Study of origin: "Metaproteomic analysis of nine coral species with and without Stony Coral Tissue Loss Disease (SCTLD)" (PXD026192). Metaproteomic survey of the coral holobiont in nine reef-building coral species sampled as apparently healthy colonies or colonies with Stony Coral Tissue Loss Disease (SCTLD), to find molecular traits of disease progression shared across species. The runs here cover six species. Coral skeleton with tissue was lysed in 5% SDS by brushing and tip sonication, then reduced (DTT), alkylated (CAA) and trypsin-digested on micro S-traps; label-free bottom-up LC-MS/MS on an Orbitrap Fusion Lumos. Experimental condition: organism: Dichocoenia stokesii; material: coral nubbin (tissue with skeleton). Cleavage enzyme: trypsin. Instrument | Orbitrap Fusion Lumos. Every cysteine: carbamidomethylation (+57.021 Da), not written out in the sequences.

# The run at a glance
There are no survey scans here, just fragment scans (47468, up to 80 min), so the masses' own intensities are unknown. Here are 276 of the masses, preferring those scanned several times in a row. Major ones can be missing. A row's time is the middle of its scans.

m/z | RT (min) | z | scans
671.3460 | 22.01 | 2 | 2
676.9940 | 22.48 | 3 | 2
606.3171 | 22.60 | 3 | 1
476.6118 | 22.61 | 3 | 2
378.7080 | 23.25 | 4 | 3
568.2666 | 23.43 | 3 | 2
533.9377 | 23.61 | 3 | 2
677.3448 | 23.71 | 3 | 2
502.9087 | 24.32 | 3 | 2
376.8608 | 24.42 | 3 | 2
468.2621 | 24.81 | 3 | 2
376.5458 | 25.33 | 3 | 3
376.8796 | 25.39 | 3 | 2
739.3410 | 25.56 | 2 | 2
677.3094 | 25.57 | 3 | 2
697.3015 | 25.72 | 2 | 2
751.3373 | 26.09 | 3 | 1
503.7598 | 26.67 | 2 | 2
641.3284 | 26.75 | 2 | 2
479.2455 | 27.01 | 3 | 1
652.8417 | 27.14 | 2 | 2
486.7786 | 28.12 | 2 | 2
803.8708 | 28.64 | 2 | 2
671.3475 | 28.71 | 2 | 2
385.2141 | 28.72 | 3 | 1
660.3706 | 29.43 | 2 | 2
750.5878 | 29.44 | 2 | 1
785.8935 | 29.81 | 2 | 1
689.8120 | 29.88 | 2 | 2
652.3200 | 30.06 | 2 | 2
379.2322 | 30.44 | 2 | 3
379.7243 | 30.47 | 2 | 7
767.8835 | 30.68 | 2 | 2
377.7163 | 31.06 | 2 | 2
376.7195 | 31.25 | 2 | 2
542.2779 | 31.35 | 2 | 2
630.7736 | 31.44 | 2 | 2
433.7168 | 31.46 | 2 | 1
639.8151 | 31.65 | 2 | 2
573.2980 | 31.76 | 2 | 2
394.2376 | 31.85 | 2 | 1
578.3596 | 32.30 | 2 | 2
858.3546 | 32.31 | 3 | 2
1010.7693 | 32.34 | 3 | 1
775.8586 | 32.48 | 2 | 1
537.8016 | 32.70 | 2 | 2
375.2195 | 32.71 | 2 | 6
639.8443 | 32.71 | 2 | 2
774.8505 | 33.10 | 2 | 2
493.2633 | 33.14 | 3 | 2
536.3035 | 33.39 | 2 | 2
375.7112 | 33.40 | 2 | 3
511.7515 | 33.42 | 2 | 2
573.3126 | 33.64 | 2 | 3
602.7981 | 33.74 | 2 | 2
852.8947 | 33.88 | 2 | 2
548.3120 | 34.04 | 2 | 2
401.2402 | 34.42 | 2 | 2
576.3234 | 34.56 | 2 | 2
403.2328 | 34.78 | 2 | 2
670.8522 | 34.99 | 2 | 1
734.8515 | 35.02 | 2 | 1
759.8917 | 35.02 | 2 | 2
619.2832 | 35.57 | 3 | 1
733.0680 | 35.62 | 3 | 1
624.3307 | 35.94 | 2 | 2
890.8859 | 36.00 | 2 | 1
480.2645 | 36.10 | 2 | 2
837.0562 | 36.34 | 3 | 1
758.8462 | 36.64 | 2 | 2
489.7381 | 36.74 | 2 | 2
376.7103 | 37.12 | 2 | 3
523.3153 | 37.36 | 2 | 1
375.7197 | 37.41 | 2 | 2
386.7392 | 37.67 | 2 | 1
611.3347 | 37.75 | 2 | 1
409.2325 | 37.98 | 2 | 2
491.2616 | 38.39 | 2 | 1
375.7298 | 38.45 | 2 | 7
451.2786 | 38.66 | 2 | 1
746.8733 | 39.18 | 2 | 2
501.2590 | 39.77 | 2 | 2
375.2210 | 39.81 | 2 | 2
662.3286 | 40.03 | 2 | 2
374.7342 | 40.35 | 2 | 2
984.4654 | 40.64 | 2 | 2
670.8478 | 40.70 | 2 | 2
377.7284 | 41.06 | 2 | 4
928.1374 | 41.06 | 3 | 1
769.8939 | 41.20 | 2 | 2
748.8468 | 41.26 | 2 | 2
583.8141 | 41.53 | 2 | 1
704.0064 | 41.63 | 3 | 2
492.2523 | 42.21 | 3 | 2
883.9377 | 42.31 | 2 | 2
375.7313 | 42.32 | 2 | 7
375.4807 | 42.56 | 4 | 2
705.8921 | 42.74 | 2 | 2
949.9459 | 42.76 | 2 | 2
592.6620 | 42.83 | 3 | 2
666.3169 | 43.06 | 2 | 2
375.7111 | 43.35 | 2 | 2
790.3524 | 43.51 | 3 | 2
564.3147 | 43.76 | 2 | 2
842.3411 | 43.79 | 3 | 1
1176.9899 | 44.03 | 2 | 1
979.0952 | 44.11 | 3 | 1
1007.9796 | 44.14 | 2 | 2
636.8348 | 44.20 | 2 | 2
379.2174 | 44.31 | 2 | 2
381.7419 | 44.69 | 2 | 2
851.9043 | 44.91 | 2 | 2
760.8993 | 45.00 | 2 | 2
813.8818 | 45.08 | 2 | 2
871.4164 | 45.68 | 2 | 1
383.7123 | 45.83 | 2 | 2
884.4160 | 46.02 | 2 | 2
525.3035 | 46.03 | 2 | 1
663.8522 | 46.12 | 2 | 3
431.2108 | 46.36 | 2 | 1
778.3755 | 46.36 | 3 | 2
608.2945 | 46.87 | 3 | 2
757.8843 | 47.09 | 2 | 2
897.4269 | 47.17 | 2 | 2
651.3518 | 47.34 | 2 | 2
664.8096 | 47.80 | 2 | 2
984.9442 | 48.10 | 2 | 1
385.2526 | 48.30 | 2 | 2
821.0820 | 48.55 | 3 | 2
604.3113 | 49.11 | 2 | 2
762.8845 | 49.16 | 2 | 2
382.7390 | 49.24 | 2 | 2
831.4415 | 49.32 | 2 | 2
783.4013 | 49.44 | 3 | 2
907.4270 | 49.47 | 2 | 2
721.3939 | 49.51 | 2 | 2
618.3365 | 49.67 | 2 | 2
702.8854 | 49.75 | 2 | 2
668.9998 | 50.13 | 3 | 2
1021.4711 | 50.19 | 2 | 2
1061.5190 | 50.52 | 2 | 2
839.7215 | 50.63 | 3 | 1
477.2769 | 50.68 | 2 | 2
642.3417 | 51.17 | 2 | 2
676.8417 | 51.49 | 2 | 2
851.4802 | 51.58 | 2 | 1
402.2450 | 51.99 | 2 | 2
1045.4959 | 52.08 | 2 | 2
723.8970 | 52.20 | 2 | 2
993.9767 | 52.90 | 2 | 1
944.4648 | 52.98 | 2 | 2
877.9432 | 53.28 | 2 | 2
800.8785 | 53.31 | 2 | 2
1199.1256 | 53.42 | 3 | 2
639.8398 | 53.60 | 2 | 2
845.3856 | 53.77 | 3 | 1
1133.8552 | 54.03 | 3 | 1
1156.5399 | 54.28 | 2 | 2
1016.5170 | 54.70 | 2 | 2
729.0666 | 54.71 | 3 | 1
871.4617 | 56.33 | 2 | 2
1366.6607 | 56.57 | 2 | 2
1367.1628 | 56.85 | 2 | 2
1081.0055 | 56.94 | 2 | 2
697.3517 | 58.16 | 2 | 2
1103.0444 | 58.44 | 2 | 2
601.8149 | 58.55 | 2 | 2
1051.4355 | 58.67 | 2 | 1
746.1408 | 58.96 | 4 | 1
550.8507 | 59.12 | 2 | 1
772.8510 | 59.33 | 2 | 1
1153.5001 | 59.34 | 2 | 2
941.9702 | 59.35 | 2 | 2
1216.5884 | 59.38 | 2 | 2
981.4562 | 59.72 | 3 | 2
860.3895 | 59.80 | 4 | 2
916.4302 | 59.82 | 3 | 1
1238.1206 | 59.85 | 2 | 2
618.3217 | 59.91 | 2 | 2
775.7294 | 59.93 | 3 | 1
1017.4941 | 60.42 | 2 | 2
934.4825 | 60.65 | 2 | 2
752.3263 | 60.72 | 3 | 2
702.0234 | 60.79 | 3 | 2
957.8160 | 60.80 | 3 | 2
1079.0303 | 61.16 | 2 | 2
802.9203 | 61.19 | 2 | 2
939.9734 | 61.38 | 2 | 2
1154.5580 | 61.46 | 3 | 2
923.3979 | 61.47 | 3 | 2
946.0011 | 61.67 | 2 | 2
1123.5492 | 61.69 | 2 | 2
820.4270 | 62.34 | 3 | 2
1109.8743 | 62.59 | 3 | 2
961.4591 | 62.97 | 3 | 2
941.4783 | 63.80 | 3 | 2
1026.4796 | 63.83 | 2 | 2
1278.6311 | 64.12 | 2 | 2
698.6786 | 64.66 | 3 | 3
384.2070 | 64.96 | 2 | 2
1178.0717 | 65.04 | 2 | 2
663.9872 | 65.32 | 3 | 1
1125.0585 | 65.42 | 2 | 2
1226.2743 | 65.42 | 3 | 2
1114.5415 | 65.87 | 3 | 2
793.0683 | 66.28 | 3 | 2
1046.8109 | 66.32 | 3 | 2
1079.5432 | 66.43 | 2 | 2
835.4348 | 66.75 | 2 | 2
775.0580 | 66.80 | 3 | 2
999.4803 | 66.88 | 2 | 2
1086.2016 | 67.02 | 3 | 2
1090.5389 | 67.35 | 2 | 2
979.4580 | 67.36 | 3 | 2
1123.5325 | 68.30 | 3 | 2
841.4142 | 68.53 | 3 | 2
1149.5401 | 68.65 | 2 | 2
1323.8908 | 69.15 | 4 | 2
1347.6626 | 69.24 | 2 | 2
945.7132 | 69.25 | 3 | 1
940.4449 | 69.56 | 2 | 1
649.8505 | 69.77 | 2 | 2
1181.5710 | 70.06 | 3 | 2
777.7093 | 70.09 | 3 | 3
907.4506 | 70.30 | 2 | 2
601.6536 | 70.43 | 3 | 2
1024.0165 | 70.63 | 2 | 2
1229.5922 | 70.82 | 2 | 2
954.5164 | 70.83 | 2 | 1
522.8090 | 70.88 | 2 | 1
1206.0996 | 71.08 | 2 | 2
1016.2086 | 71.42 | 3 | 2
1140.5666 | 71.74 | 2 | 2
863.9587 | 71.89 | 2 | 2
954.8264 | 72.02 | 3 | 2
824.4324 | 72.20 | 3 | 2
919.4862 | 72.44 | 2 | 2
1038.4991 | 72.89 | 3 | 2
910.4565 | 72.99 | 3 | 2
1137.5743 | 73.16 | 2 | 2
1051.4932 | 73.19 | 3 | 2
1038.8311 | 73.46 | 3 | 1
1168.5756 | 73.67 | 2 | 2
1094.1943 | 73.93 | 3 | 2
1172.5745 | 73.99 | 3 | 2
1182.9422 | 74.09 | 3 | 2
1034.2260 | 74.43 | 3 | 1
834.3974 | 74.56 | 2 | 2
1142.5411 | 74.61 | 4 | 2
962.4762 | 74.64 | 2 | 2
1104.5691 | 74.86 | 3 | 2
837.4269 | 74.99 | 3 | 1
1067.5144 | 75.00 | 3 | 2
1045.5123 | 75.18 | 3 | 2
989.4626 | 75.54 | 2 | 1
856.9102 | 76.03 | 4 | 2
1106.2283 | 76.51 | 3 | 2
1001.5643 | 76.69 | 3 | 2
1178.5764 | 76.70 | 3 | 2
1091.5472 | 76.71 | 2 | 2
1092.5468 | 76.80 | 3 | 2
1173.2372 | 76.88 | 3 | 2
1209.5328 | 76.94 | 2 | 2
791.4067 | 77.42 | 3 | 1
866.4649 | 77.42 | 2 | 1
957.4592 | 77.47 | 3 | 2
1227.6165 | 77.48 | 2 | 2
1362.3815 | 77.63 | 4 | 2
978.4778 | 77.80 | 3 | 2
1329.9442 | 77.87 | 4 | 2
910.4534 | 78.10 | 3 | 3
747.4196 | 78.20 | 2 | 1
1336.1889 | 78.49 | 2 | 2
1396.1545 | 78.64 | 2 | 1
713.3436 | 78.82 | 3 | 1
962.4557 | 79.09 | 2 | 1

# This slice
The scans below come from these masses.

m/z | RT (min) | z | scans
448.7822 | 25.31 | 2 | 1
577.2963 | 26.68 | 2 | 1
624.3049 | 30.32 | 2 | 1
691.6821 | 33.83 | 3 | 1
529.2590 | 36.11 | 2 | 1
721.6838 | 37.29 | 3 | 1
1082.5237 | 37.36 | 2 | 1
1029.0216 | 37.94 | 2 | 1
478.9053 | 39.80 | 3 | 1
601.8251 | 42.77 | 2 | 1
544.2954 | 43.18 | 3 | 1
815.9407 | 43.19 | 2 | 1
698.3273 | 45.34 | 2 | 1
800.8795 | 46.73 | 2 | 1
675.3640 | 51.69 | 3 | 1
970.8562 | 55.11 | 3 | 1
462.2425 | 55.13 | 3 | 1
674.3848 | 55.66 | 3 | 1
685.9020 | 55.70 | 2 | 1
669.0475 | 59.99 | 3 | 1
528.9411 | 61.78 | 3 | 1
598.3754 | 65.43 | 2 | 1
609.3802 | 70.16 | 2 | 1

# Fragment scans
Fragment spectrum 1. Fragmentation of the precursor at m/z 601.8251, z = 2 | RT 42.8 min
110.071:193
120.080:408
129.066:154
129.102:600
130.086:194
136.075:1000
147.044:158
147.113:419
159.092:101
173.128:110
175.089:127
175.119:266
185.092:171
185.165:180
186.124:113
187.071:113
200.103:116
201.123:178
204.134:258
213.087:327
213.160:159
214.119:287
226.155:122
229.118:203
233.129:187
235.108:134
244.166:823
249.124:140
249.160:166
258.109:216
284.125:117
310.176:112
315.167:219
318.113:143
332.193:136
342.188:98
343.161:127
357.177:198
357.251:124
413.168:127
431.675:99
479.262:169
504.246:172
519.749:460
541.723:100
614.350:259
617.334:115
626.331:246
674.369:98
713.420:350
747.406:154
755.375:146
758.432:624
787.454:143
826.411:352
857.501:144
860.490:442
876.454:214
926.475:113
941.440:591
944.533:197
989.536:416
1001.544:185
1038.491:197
Assignment: GGVEFIDQIPK
Conf.: 99%
Annotated peaks:
y2 244.166
y1-H2O 129.102
y7 860.490
y1 147.113
y8 989.536
imm F 120.080
y6 713.420
b3 214.119
a4 315.167
int(IDQ) 357.177
y1-NH3 130.086
int(FIDQ) 504.246
b4 343.161
y3 357.251
y2-H2O 226.155
a3 186.124

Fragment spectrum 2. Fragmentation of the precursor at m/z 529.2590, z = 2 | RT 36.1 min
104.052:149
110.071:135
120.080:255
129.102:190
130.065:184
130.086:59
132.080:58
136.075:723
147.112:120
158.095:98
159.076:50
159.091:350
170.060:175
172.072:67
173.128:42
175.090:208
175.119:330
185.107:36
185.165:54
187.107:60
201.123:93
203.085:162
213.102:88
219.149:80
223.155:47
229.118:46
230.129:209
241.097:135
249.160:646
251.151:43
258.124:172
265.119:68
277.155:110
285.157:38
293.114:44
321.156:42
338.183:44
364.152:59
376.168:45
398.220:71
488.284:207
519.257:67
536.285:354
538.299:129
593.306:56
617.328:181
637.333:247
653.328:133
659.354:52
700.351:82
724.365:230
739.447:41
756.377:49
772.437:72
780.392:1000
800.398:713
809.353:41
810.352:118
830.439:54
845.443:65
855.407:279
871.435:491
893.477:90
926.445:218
Assignment: WAYTPTYR
Conf.: 99%
Annotated peaks:
imm Y 136.075
y6 800.398
y7 871.435
y4 536.285
imm W 159.091
y1 175.119
y5 637.333
a2 230.129
b2 258.124
y1-NH3 158.095
y4-NH3 519.257
y2 338.183
y2-NH3 321.156

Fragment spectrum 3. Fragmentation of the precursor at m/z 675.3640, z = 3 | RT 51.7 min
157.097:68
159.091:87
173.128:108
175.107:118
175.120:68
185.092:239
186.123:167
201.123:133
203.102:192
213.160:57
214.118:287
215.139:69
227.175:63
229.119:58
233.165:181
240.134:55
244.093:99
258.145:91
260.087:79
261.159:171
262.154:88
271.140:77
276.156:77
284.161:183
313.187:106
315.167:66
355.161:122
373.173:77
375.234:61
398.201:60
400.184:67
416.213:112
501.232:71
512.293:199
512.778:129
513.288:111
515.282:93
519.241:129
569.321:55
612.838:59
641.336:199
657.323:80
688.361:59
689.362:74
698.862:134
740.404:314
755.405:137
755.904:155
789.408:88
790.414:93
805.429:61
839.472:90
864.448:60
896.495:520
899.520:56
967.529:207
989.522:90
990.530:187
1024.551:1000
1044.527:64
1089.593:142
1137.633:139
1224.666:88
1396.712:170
Assignment: TTVNVLGDSIGAGVVEHLSR
Conf.: 99%
Annotated peaks:
y10 1024.551
y8 896.495
y6 740.404
int(VN) 214.118
b2-H2O 185.092
y9 967.529
y5 641.336
y4 512.293
b2 203.102
b3-H2O 284.161
y14 1396.712
int(VN-CO) 186.123
y15++ 13C 755.904
y11 1137.633
y15++ 755.405
y14++ 698.862
int(TV) 201.123
y10++ 512.778
a2 175.107
b4 416.213
int(TV-CO) 173.128
int(VNV) 313.187
b5 515.282
int(SIG) 258.145
y7 839.472
y12 1224.666
int(GDS) 260.087
int(LGDS) 373.173
int(GV) 157.097
y1 175.120
int(TVN) 315.167
y3 375.234
b4-H2O 398.201
y12++ 612.838
int(VE) 229.119
int(VL) 213.160
y11++ 569.321
int(SIG-H2O) 240.134

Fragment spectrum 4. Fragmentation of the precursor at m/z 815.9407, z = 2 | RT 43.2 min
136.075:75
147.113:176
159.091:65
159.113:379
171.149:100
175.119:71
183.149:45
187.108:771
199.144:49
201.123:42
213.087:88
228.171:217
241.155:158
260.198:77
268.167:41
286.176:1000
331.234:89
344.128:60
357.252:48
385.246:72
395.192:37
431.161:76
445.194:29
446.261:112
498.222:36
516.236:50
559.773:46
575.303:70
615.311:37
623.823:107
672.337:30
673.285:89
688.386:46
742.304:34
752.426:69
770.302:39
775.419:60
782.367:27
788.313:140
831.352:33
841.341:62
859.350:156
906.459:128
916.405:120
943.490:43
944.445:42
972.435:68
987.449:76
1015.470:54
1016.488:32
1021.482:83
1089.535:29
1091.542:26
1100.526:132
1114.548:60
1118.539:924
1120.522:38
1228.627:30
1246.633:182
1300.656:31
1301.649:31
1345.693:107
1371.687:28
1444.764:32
Assignment: unassigned

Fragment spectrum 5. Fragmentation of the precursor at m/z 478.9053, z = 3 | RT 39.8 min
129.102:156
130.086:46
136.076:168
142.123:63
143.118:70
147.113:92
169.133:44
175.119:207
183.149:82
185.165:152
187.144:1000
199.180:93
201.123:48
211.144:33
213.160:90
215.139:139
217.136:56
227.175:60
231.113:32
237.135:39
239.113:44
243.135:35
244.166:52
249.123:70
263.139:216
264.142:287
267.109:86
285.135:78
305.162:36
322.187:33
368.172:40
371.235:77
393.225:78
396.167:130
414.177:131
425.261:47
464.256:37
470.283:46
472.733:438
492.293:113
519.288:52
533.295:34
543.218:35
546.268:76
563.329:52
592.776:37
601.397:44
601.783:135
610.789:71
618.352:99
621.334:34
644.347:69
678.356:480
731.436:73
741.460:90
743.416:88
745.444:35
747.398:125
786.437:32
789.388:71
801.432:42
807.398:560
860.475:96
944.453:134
Assignment: TIEFHEGEVAFR
Conf.: 99%
Annotated peaks:
a2 187.144
y7 807.398
y6 678.356
y8++ 472.733
y1 175.119
b2 215.139
y10-H2O++ 601.783
y8 944.453
int(EFH) 414.177
int(EFH-H2O) 396.167
y4 492.293
int(HE) 267.109
y3 393.225
int(FH) 285.135
y9++ 546.268
y7-H2O 789.388
y10++ 610.789
int(HE-CO) 239.113
y2-NH3 305.162
int(EFHE) 543.218
int(IE) 243.135
y5 621.334
y2 322.187

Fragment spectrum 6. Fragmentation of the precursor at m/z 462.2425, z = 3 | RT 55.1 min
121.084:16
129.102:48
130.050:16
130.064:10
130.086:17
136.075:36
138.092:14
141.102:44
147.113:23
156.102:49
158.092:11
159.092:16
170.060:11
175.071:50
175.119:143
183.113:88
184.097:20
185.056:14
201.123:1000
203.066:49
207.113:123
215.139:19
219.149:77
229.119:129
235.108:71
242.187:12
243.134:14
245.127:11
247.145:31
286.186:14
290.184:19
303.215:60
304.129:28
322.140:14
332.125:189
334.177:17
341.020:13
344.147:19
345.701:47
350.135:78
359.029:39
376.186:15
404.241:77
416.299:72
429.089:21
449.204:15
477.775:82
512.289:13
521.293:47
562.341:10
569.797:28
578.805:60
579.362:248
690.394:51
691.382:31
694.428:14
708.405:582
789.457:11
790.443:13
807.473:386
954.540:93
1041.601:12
Assignment: not identified

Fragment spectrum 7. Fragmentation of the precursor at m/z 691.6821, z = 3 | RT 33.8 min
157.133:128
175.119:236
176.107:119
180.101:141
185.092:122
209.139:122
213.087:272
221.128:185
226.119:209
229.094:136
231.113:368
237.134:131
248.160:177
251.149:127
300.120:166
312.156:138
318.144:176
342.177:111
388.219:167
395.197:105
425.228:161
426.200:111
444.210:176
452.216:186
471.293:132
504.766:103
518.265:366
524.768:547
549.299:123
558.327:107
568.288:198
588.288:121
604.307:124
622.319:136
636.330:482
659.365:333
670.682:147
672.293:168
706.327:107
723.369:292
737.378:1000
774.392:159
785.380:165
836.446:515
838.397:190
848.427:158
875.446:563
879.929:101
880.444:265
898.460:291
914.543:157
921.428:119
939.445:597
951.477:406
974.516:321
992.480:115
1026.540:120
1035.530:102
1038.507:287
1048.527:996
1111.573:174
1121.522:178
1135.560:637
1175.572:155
Assignment: ADKENNILHVTDTGIGM[Oxidation]TK
Conf.: 99%
Annotated peaks:
y9 939.445
y9-CH4SO 875.446
b9++ 518.265
y10-CH4SO 974.516
y7 723.369
b8 898.460
y10 1038.507
b8-H2O 880.444
y8 838.397
y4 452.216
y2 248.160
b4 444.210
y11-CH4SO 1111.573
b6 672.293
y4-CH4SO 388.219
b7 785.380
y11 1175.572
y6 622.319
y6-H2O 604.307
y11++ 588.288
y9-H2O 921.428
int(NNI) 342.177
b4-H2O 426.200
y6-CH4SO 558.327
y3 395.197
b9 1035.530
y16++ 879.929

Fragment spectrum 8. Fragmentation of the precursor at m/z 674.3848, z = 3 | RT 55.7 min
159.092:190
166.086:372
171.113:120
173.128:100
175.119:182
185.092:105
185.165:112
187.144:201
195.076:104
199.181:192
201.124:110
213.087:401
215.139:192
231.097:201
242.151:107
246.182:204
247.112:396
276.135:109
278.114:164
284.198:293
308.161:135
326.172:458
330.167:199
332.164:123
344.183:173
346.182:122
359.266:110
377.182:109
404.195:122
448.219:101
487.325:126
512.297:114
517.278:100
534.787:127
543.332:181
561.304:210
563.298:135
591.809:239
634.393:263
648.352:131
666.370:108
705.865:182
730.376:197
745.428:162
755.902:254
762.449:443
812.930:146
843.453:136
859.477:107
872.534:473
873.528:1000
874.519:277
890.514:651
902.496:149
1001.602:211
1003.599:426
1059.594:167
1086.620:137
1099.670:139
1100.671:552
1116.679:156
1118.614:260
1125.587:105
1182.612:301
Assignment: LGLLTLDLGGPQLAM[Oxidation]HSIR
Conf.: 90%
Annotated peaks:
y11 1182.612
b3 284.198
y11-CH4SO 1118.614
y11++ 591.809
y5++ 330.167
y6 730.376
y1 175.119
y13++ 705.865
y15++ 812.930
y7 843.453
y10++ 563.298
y12++ 648.352
y9++ 534.787
b2 171.113
y4 512.297
y6-CH4SO 666.370
y10 1125.587

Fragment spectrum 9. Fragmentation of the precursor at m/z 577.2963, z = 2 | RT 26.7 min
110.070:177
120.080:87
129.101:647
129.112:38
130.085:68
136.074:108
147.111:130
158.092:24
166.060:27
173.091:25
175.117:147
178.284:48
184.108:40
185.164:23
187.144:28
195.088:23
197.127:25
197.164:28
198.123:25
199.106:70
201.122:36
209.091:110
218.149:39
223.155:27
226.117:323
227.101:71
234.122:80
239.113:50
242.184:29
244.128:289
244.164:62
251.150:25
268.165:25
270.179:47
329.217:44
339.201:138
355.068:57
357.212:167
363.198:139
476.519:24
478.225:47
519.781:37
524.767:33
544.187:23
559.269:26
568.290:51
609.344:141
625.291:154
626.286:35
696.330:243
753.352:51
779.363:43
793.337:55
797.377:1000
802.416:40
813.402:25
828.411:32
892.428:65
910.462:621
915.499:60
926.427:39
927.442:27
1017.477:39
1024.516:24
Assignment: DKITAFDSTR
Conf.: 99%
Annotated peaks:
y7 797.377
y8 910.462
b2-H2O 226.117
b2 244.128
y6 696.330
b3 357.212
y5 625.291
y1 175.117
y3 363.198
b3-H2O 339.201
imm F 120.080
b2-NH3 227.101
p-H2O++ 568.290
y4 478.225
a3 329.217
y7-H2O 779.363
imm R 129.112
y9++ 519.781
int(KI) 242.184
int(TA) 173.091
y1-NH3 158.092

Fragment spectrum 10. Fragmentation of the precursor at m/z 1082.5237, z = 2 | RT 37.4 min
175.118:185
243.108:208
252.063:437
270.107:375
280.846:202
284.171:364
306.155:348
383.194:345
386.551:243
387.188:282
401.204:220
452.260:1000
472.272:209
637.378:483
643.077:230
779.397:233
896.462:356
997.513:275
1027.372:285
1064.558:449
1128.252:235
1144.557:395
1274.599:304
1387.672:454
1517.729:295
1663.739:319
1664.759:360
Assignment: IGTEVFENEFTSGDGKPAHK selected as M+1
Conf.: 90%
Annotated peaks:
y4 452.260
y6 637.378
y13 1387.672
y11 1144.557
y2 284.171
y9 896.462
int(PAH) 306.155
b4-H2O 383.194
y15 1663.739
int(GTEV) 387.188
y10 997.513
b4 401.204

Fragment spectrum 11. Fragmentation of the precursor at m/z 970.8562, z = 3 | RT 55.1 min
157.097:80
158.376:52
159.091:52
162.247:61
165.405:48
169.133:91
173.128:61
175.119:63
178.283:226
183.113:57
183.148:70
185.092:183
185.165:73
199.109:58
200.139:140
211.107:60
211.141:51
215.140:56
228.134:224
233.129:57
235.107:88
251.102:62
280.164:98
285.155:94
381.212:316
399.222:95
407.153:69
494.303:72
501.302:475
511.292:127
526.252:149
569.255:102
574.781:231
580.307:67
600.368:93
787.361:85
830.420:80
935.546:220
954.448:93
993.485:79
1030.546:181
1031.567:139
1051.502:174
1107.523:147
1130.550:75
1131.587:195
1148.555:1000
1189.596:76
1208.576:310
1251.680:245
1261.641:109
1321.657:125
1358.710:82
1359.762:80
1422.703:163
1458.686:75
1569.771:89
Assignment: TTNPPTSKPLTIPSITLPPSATDAFSAGK
Conf.: 60%
Other candidates: another sequence or form (prob. 40%)
Annotated peaks:
y12 1148.555
b12 1251.680
y12++ 574.781
b2-H2O 185.092
y11 1051.502
y11++ 526.252
y13 1261.641
int(PPSATD) 569.255
int(TIPS) 399.222
y10 954.448
y12-H2O 1130.550
y6 580.307

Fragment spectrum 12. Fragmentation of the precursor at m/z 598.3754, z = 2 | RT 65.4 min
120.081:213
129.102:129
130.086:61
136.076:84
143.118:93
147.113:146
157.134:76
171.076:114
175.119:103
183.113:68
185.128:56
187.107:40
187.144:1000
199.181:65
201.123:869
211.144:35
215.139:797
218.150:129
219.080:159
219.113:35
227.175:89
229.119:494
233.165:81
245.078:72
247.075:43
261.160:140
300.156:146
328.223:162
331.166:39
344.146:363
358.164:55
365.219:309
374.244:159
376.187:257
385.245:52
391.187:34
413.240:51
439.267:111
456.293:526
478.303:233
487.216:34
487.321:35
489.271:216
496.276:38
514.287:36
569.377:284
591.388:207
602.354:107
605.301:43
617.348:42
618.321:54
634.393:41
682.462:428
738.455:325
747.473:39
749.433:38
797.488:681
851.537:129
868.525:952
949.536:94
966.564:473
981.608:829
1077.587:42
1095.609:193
Assignment: TLLADLLPLAR
Conf.: 99%
Annotated peaks:
a2 187.144
y8 868.525
y9 981.608
b2 215.139
y7 797.488
y4 456.293
y6 682.462
y5 569.377
b3 328.223
int(LAD) 300.156
y4-NH3 439.267
y1 175.119
int(LL) 227.175
int(LA-CO) 157.134
int(LL-CO) 199.181
int(LA) 185.128
int(LLAD) 413.240
b5-H2O 496.276
b5 514.287
int(LP) 211.144
Probably mixed in: VEDLFLLFAK, 2+, precursor 597.84. Ions: y1 147.113, y2 218.150, b2 229.119, b3 344.146, y3 365.219, y4 478.303, y5 591.388, y6 738.455, y7 851.537, y8 966.564, y9 1095.609

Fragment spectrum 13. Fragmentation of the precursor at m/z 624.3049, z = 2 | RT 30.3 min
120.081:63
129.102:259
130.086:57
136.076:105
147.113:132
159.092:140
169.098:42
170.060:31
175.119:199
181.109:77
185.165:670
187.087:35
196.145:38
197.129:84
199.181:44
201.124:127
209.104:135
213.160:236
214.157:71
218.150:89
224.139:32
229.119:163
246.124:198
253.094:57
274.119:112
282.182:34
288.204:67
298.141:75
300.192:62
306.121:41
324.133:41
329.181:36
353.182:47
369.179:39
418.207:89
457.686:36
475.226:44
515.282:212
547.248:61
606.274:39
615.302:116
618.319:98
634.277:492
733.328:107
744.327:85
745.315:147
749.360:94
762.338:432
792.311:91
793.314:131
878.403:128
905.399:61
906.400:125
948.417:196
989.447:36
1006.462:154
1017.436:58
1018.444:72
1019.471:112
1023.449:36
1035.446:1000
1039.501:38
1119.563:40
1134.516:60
Assignment: HAN[Deamidated]FYVPAEAK
Conf.: 99%
Annotated peaks:
y1-H2O 129.102
y5 515.282
b2 209.104
y1 147.113
y2-NH3 201.124
p-H2O++ 615.302
b6 733.328
imm Y 136.076
y2 218.150
a2 181.109
imm F 120.081
y1-NH3 130.086
b3-H2O 306.121
b3 324.133
y9 1039.501
y3-H2O 329.181

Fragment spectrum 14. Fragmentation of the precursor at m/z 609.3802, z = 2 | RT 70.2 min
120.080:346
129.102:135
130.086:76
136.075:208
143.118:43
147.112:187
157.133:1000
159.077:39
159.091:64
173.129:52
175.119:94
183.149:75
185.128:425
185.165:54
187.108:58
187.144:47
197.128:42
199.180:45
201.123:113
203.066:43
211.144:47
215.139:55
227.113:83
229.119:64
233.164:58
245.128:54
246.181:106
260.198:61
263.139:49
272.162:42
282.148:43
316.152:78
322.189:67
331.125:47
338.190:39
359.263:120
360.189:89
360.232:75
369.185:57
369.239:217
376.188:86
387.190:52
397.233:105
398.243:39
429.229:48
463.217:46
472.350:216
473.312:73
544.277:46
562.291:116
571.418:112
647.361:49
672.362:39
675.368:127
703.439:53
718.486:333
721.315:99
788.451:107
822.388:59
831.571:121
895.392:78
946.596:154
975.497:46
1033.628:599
Assignment: ALSDLFVLLVK
Conf.: 99%
Annotated peaks:
a2 157.133
y9 1033.628
b2 185.128
imm F 120.080
y6 718.486
y4 472.350
y1 147.112
y8 946.596
y1-H2O 129.102
y7 831.571
y3 359.263
int(LS) 201.123
y5 571.418
y2 246.181
int(DLF) 376.188
int(LSD) 316.152
y1-NH3 130.086
int(LFVL) 473.312
int(DL) 229.119
b4 387.190
int(LS-CO) 173.129
int(SDLF) 463.217
int(SD) 203.066
b3 272.162

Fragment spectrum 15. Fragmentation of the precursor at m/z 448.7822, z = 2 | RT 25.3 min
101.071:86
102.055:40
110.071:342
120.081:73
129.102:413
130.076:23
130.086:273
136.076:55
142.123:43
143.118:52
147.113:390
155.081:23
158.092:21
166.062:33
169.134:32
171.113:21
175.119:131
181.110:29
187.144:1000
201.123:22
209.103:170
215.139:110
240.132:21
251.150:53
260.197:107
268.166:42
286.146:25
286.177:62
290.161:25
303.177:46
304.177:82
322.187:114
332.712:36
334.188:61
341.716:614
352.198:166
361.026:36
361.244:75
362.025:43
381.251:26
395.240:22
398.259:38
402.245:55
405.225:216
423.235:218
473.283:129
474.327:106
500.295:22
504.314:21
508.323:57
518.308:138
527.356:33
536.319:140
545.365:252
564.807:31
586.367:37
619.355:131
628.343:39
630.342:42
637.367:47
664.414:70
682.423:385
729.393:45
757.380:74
Assignment: TIHALTLK
Conf.: 99%
Annotated peaks:
a2 187.144
y6++ 341.716
y1-H2O 129.102
y1 147.113
y6 682.423
imm H 110.071
y1-NH3 130.086
y5 545.365
b4 423.235
b4-H2O 405.225
int(HA) 209.103
b3 352.198
b5 536.319
b5-H2O 518.308
b6-H2O 619.355
int(IHA) 322.187
b2 215.139
y2 260.197
y4 474.327
y3 361.244
y6-H2O 664.414
int(ALT) 286.177
b3-H2O 334.188
a5 508.323
int(IH) 251.150
b6 637.367
int(ALT-H2O) 268.166
y7++ 398.259
y6-H2O++ 332.712
y5-H2O 527.356
int(HA-CO) 181.110
a4 395.240

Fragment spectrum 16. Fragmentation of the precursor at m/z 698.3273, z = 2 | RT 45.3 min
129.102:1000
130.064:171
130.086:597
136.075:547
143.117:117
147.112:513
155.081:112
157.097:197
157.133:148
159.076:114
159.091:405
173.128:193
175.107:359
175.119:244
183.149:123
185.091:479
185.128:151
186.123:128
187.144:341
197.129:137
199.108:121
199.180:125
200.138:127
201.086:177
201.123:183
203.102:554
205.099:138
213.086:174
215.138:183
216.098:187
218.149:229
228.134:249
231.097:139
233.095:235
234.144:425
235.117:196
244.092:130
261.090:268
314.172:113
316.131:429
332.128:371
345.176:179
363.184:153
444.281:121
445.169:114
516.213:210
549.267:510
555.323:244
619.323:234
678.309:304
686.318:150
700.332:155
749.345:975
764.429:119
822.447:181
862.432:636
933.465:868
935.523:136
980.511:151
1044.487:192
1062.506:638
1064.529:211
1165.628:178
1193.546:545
Assignment: TTMEAIAEWESK
Conf.: 99%
Annotated peaks:
y1-H2O 129.102
y6 749.345
y8 933.465
y9 1062.506
y7 862.432
y1-NH3 130.086
b2 203.102
y10 1193.546
y1 147.112
y4 549.267
b2-H2O 185.091
b3-H2O 316.131
y2 234.144
imm W 159.091
int(MEA) 332.128
a2 175.107
y5 678.309
int(ME) 261.090
int(TM) 233.095
b5-H2O 516.213
y9-H2O 1044.487
y3-H2O 345.176
int(EA) 201.086
b7-H2O 700.332
y3 363.184
int(AI) 185.128
int(AI-CO) 157.133
int(TM-CO) 205.099
b4-H2O 445.169
int(EAI) 314.172

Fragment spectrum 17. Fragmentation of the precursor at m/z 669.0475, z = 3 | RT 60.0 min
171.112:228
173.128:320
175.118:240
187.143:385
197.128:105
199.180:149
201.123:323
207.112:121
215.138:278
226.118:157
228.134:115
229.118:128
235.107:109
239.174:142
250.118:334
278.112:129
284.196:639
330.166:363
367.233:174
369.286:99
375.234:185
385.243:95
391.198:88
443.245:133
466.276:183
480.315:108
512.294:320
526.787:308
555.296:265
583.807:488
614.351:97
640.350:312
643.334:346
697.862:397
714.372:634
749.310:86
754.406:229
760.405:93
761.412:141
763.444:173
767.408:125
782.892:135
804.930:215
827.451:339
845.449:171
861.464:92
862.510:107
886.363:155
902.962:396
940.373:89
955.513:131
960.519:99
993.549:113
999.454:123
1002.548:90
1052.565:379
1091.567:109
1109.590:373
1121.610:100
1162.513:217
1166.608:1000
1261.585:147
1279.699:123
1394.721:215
Against scan 8, the neutral mass is about 16.01 Da lighter. Recurring here: scan 8's b2, b3, y1 and y4. Shifted by that mass, divided by the ion's charge: that scan's y6 to 714.372, y7 to 827.451, y9++ to 526.787, y10 to 1109.590, y10++ to 555.296.
Assignment: LGLLTLDLGGPQLAMHSIR
Conf.: 99%
Annotated peaks:
y11 1166.608
b3 284.196
y6 714.372
y11++ 583.807
y13++ 697.862
int(LT-CO) 187.143
y9 1052.565
y10 1109.590
int(TLD) 330.166
y5 643.334
y7 827.451
int(SI) 201.123
int(SI-CO) 173.128
y4 512.294
y12++ 640.350
y9++ 526.787
int(LT) 215.138
y10++ 555.296
y1 175.118
y14++ 754.406
b2 171.112
y15++ 804.930
y13 1394.721
y3 375.234
int(PQ) 226.118
y8 955.513
int(LD) 229.118
y12 1279.699
int(LGG) 228.134
y10-H2O 1091.567
b5-H2O 480.315
int(LT-H2O) 197.128
int(GLLT) 385.243
y16++ 861.464

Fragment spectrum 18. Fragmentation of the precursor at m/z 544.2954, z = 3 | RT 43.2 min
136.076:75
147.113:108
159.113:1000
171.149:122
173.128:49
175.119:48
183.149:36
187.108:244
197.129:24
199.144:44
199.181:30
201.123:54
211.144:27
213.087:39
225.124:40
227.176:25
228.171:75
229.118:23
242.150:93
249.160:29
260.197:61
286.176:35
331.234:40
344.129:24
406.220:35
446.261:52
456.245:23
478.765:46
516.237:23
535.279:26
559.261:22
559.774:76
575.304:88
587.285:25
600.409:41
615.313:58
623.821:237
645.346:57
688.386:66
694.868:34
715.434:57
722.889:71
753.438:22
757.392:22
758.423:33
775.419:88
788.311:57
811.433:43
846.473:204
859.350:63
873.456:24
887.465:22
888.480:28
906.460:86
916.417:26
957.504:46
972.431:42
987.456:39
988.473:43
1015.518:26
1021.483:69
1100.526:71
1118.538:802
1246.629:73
Assignment: no peptide assigned

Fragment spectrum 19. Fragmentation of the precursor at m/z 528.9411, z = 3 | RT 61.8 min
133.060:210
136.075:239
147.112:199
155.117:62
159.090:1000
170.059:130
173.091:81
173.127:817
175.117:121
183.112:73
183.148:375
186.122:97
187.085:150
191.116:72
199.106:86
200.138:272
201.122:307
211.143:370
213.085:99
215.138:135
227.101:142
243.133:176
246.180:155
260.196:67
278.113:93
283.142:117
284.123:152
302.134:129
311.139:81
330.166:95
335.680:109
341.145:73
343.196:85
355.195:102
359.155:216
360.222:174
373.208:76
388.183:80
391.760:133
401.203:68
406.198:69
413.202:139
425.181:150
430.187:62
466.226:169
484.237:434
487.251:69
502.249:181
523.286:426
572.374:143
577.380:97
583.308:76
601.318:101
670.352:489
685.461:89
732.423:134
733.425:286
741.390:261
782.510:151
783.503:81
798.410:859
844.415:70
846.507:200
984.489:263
Assignment: SLETAVWGAFYNVK
Conf.: 99%
Annotated peaks:
imm W 159.090
y7 798.410
a2 173.127
y5 670.352
b5-H2O 484.237
y4 523.286
b2 201.122
y8 984.489
y6 741.390
imm Y 136.075
y1 147.112
b5 502.249
int(LE) 243.133
y3 360.222
y2 246.180
int(ETA-H2O) 284.123
int(FYN) 425.181
b4-H2O 413.202
int(LE-CO) 215.138
int(ETA) 302.134
int(FY-CO) 283.142
y5++ 335.680
b6 601.318
b3 330.166
int(YN) 278.113
y3-NH3 343.196
int(TA) 173.091
int(FY) 311.139
b6-H2O 583.308
b2-H2O 183.112
b8 844.415
int(ETAV) 401.203

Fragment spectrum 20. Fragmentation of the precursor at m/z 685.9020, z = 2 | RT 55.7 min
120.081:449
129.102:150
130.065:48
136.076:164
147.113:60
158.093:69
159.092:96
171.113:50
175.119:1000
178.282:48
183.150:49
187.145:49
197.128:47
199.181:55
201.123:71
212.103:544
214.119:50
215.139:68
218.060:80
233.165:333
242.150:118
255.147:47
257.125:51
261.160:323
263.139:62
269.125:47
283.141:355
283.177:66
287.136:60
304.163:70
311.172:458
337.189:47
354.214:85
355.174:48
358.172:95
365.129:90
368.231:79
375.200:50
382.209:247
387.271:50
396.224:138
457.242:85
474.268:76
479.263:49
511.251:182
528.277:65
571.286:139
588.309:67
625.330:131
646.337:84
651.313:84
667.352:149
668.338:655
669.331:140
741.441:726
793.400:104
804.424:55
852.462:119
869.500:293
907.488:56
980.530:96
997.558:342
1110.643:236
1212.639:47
Assignment: LFIQQPAWVLR
Conf.: 99%
Annotated peaks:
y1 175.119
y6 741.441
imm F 120.081
y8 997.558
a2 233.165
b2 261.160
y7 869.500
y9 1110.643
int(IQ) 242.150
y8-NH3 980.530
imm W 159.092
y1-NH3 158.093
int(QQ) 257.125
y3 387.271

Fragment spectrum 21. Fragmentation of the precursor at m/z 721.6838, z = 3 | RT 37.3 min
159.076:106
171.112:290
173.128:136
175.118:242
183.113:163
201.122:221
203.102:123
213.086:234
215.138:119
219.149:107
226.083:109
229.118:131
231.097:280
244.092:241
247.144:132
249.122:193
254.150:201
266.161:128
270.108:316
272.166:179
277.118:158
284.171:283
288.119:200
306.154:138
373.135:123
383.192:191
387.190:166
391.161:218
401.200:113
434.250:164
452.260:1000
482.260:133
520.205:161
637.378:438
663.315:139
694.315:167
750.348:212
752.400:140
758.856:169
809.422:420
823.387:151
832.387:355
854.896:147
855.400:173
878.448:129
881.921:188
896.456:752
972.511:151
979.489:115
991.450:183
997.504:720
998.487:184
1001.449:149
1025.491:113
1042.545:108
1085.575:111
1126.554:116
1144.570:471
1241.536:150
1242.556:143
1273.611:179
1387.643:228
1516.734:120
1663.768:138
Assignment: IGTEVFENEFTSGDGKPAHK
Conf.: 99%
Annotated peaks:
y4 452.260
y9 896.456
y10 997.504
y11 1144.570
y6 637.378
y8 809.422
y15++ 832.387
int(GTE-H2O) 270.108
b2 171.112
y2 284.171
int(TE) 231.097
int(EN) 244.092
int(TE-H2O) 213.086
y13 1387.643
int(EV-CO) 201.122
int(FEN) 391.161
y14-NH3++ 750.348
b3-H2O 254.150
int(GTE) 288.119
int(FT) 249.122
b4-H2O 383.192
y16++ 881.921
y12 1273.611
y14++ 758.856
int(GTEV) 387.190
y4-H2O 434.250
int(FENE) 520.205
int(FE) 277.118
y15-H2O++ 823.387
b9-H2O 1001.449
y7 752.400
y15 1663.768
int(PAH) 306.154
b5-H2O 482.260
int(VF) 247.144
int(EV) 229.118
y9-H2O 878.448
y2-H2O 266.161
int(TE-CO) 203.102
int(ENE) 373.135
y11-H2O 1126.554
y10-H2O 979.489
b4 401.200
int(EN-H2O) 226.083
int(VF-CO) 219.149
int(GT) 159.076

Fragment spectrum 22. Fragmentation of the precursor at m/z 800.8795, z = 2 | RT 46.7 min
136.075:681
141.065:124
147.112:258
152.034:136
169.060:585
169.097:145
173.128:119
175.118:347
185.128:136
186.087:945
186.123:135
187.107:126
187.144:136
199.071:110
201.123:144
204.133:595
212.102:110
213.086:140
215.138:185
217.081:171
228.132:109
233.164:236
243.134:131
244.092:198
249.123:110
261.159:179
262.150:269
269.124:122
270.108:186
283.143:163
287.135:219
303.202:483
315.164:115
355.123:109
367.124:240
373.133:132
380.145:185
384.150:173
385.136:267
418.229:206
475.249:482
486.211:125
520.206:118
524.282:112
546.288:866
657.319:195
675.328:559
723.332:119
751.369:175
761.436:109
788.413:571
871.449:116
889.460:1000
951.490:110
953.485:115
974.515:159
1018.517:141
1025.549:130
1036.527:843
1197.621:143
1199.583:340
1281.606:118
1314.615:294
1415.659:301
Assignment: GQTDYFTLEAGDVGK
Conf.: 99%
Annotated peaks:
y9 889.460
b2 186.087
y6 546.288
y10 1036.527
imm Y 136.075
y2 204.133
b2-NH3 169.060
y8 788.413
y7 675.328
y3 303.202
y5 475.249
y11 1199.583
y13 1415.659
y12 1314.615
b4-NH3 385.136
y1 147.112
b3 287.135
y4 418.229
int(AGD) 244.092
y7-H2O 657.319
b3-NH3 270.108
int(TL) 215.138
int(TDY) 380.145
b4-H2O 384.150
int(TD) 217.081
y10-H2O 1018.517
int(TL-CO) 187.144
y2-H2O 186.123
int(EAGD) 373.133
int(LE) 243.134
y2-NH3 187.107
b3-H2O 269.124
y9-H2O 871.449
int(FT) 249.123
int(TD-H2O) 199.071

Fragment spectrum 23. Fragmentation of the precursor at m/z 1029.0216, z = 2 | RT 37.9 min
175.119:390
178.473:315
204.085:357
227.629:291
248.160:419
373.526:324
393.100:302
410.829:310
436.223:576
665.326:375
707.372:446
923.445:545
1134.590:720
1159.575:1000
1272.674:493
Compared with scan 7, this peptide measures about 16.00 Da lighter. The peaks in common include that scan's y2. Moved by the same mass: scan 7's y4 to 436.223, y7 to 707.372, y9 to 923.445, y11 to 1159.575.
Assignment: ADKENNILHVTDTGIGMTK
Conf.: 90%
Annotated peaks:
y11 1159.575
b10 1134.590
y4 436.223
y9 923.445
y12 1272.674
y7 707.372
y2 248.160

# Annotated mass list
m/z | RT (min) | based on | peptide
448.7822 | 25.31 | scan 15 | TIHALTLK
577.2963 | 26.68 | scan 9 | DKITAFDSTR
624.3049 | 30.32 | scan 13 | HAN[Deamidated]FYVPAEAK
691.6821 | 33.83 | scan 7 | ADKENNILHVTDTGIGM[Oxidation]TK
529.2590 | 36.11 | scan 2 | WAYTPTYR
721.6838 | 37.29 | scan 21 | IGTEVFENEFTSGDGKPAHK
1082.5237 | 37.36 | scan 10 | IGTEVFENEFTSGDGKPAHK selected as M+1
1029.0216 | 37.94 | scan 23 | ADKENNILHVTDTGIGMTK
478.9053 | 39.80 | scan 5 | TIEFHEGEVAFR
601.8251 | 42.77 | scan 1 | GGVEFIDQIPK
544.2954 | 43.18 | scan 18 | unassigned
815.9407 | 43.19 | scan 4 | unassigned
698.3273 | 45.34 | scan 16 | TTMEAIAEWESK
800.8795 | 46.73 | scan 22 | GQTDYFTLEAGDVGK
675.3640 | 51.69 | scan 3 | TTVNVLGDSIGAGVVEHLSR
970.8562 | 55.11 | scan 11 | TTNPPTSKPLTIPSITLPPSATDAFSAGK (uncertain)
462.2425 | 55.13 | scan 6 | unassigned
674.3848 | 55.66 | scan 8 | LGLLTLDLGGPQLAM[Oxidation]HSIR
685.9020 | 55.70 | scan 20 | LFIQQPAWVLR
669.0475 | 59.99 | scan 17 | LGLLTLDLGGPQLAMHSIR
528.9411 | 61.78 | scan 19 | SLETAVWGAFYNVK
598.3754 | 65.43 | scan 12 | TLLADLLPLAR
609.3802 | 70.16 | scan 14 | ALSDLFVLLVK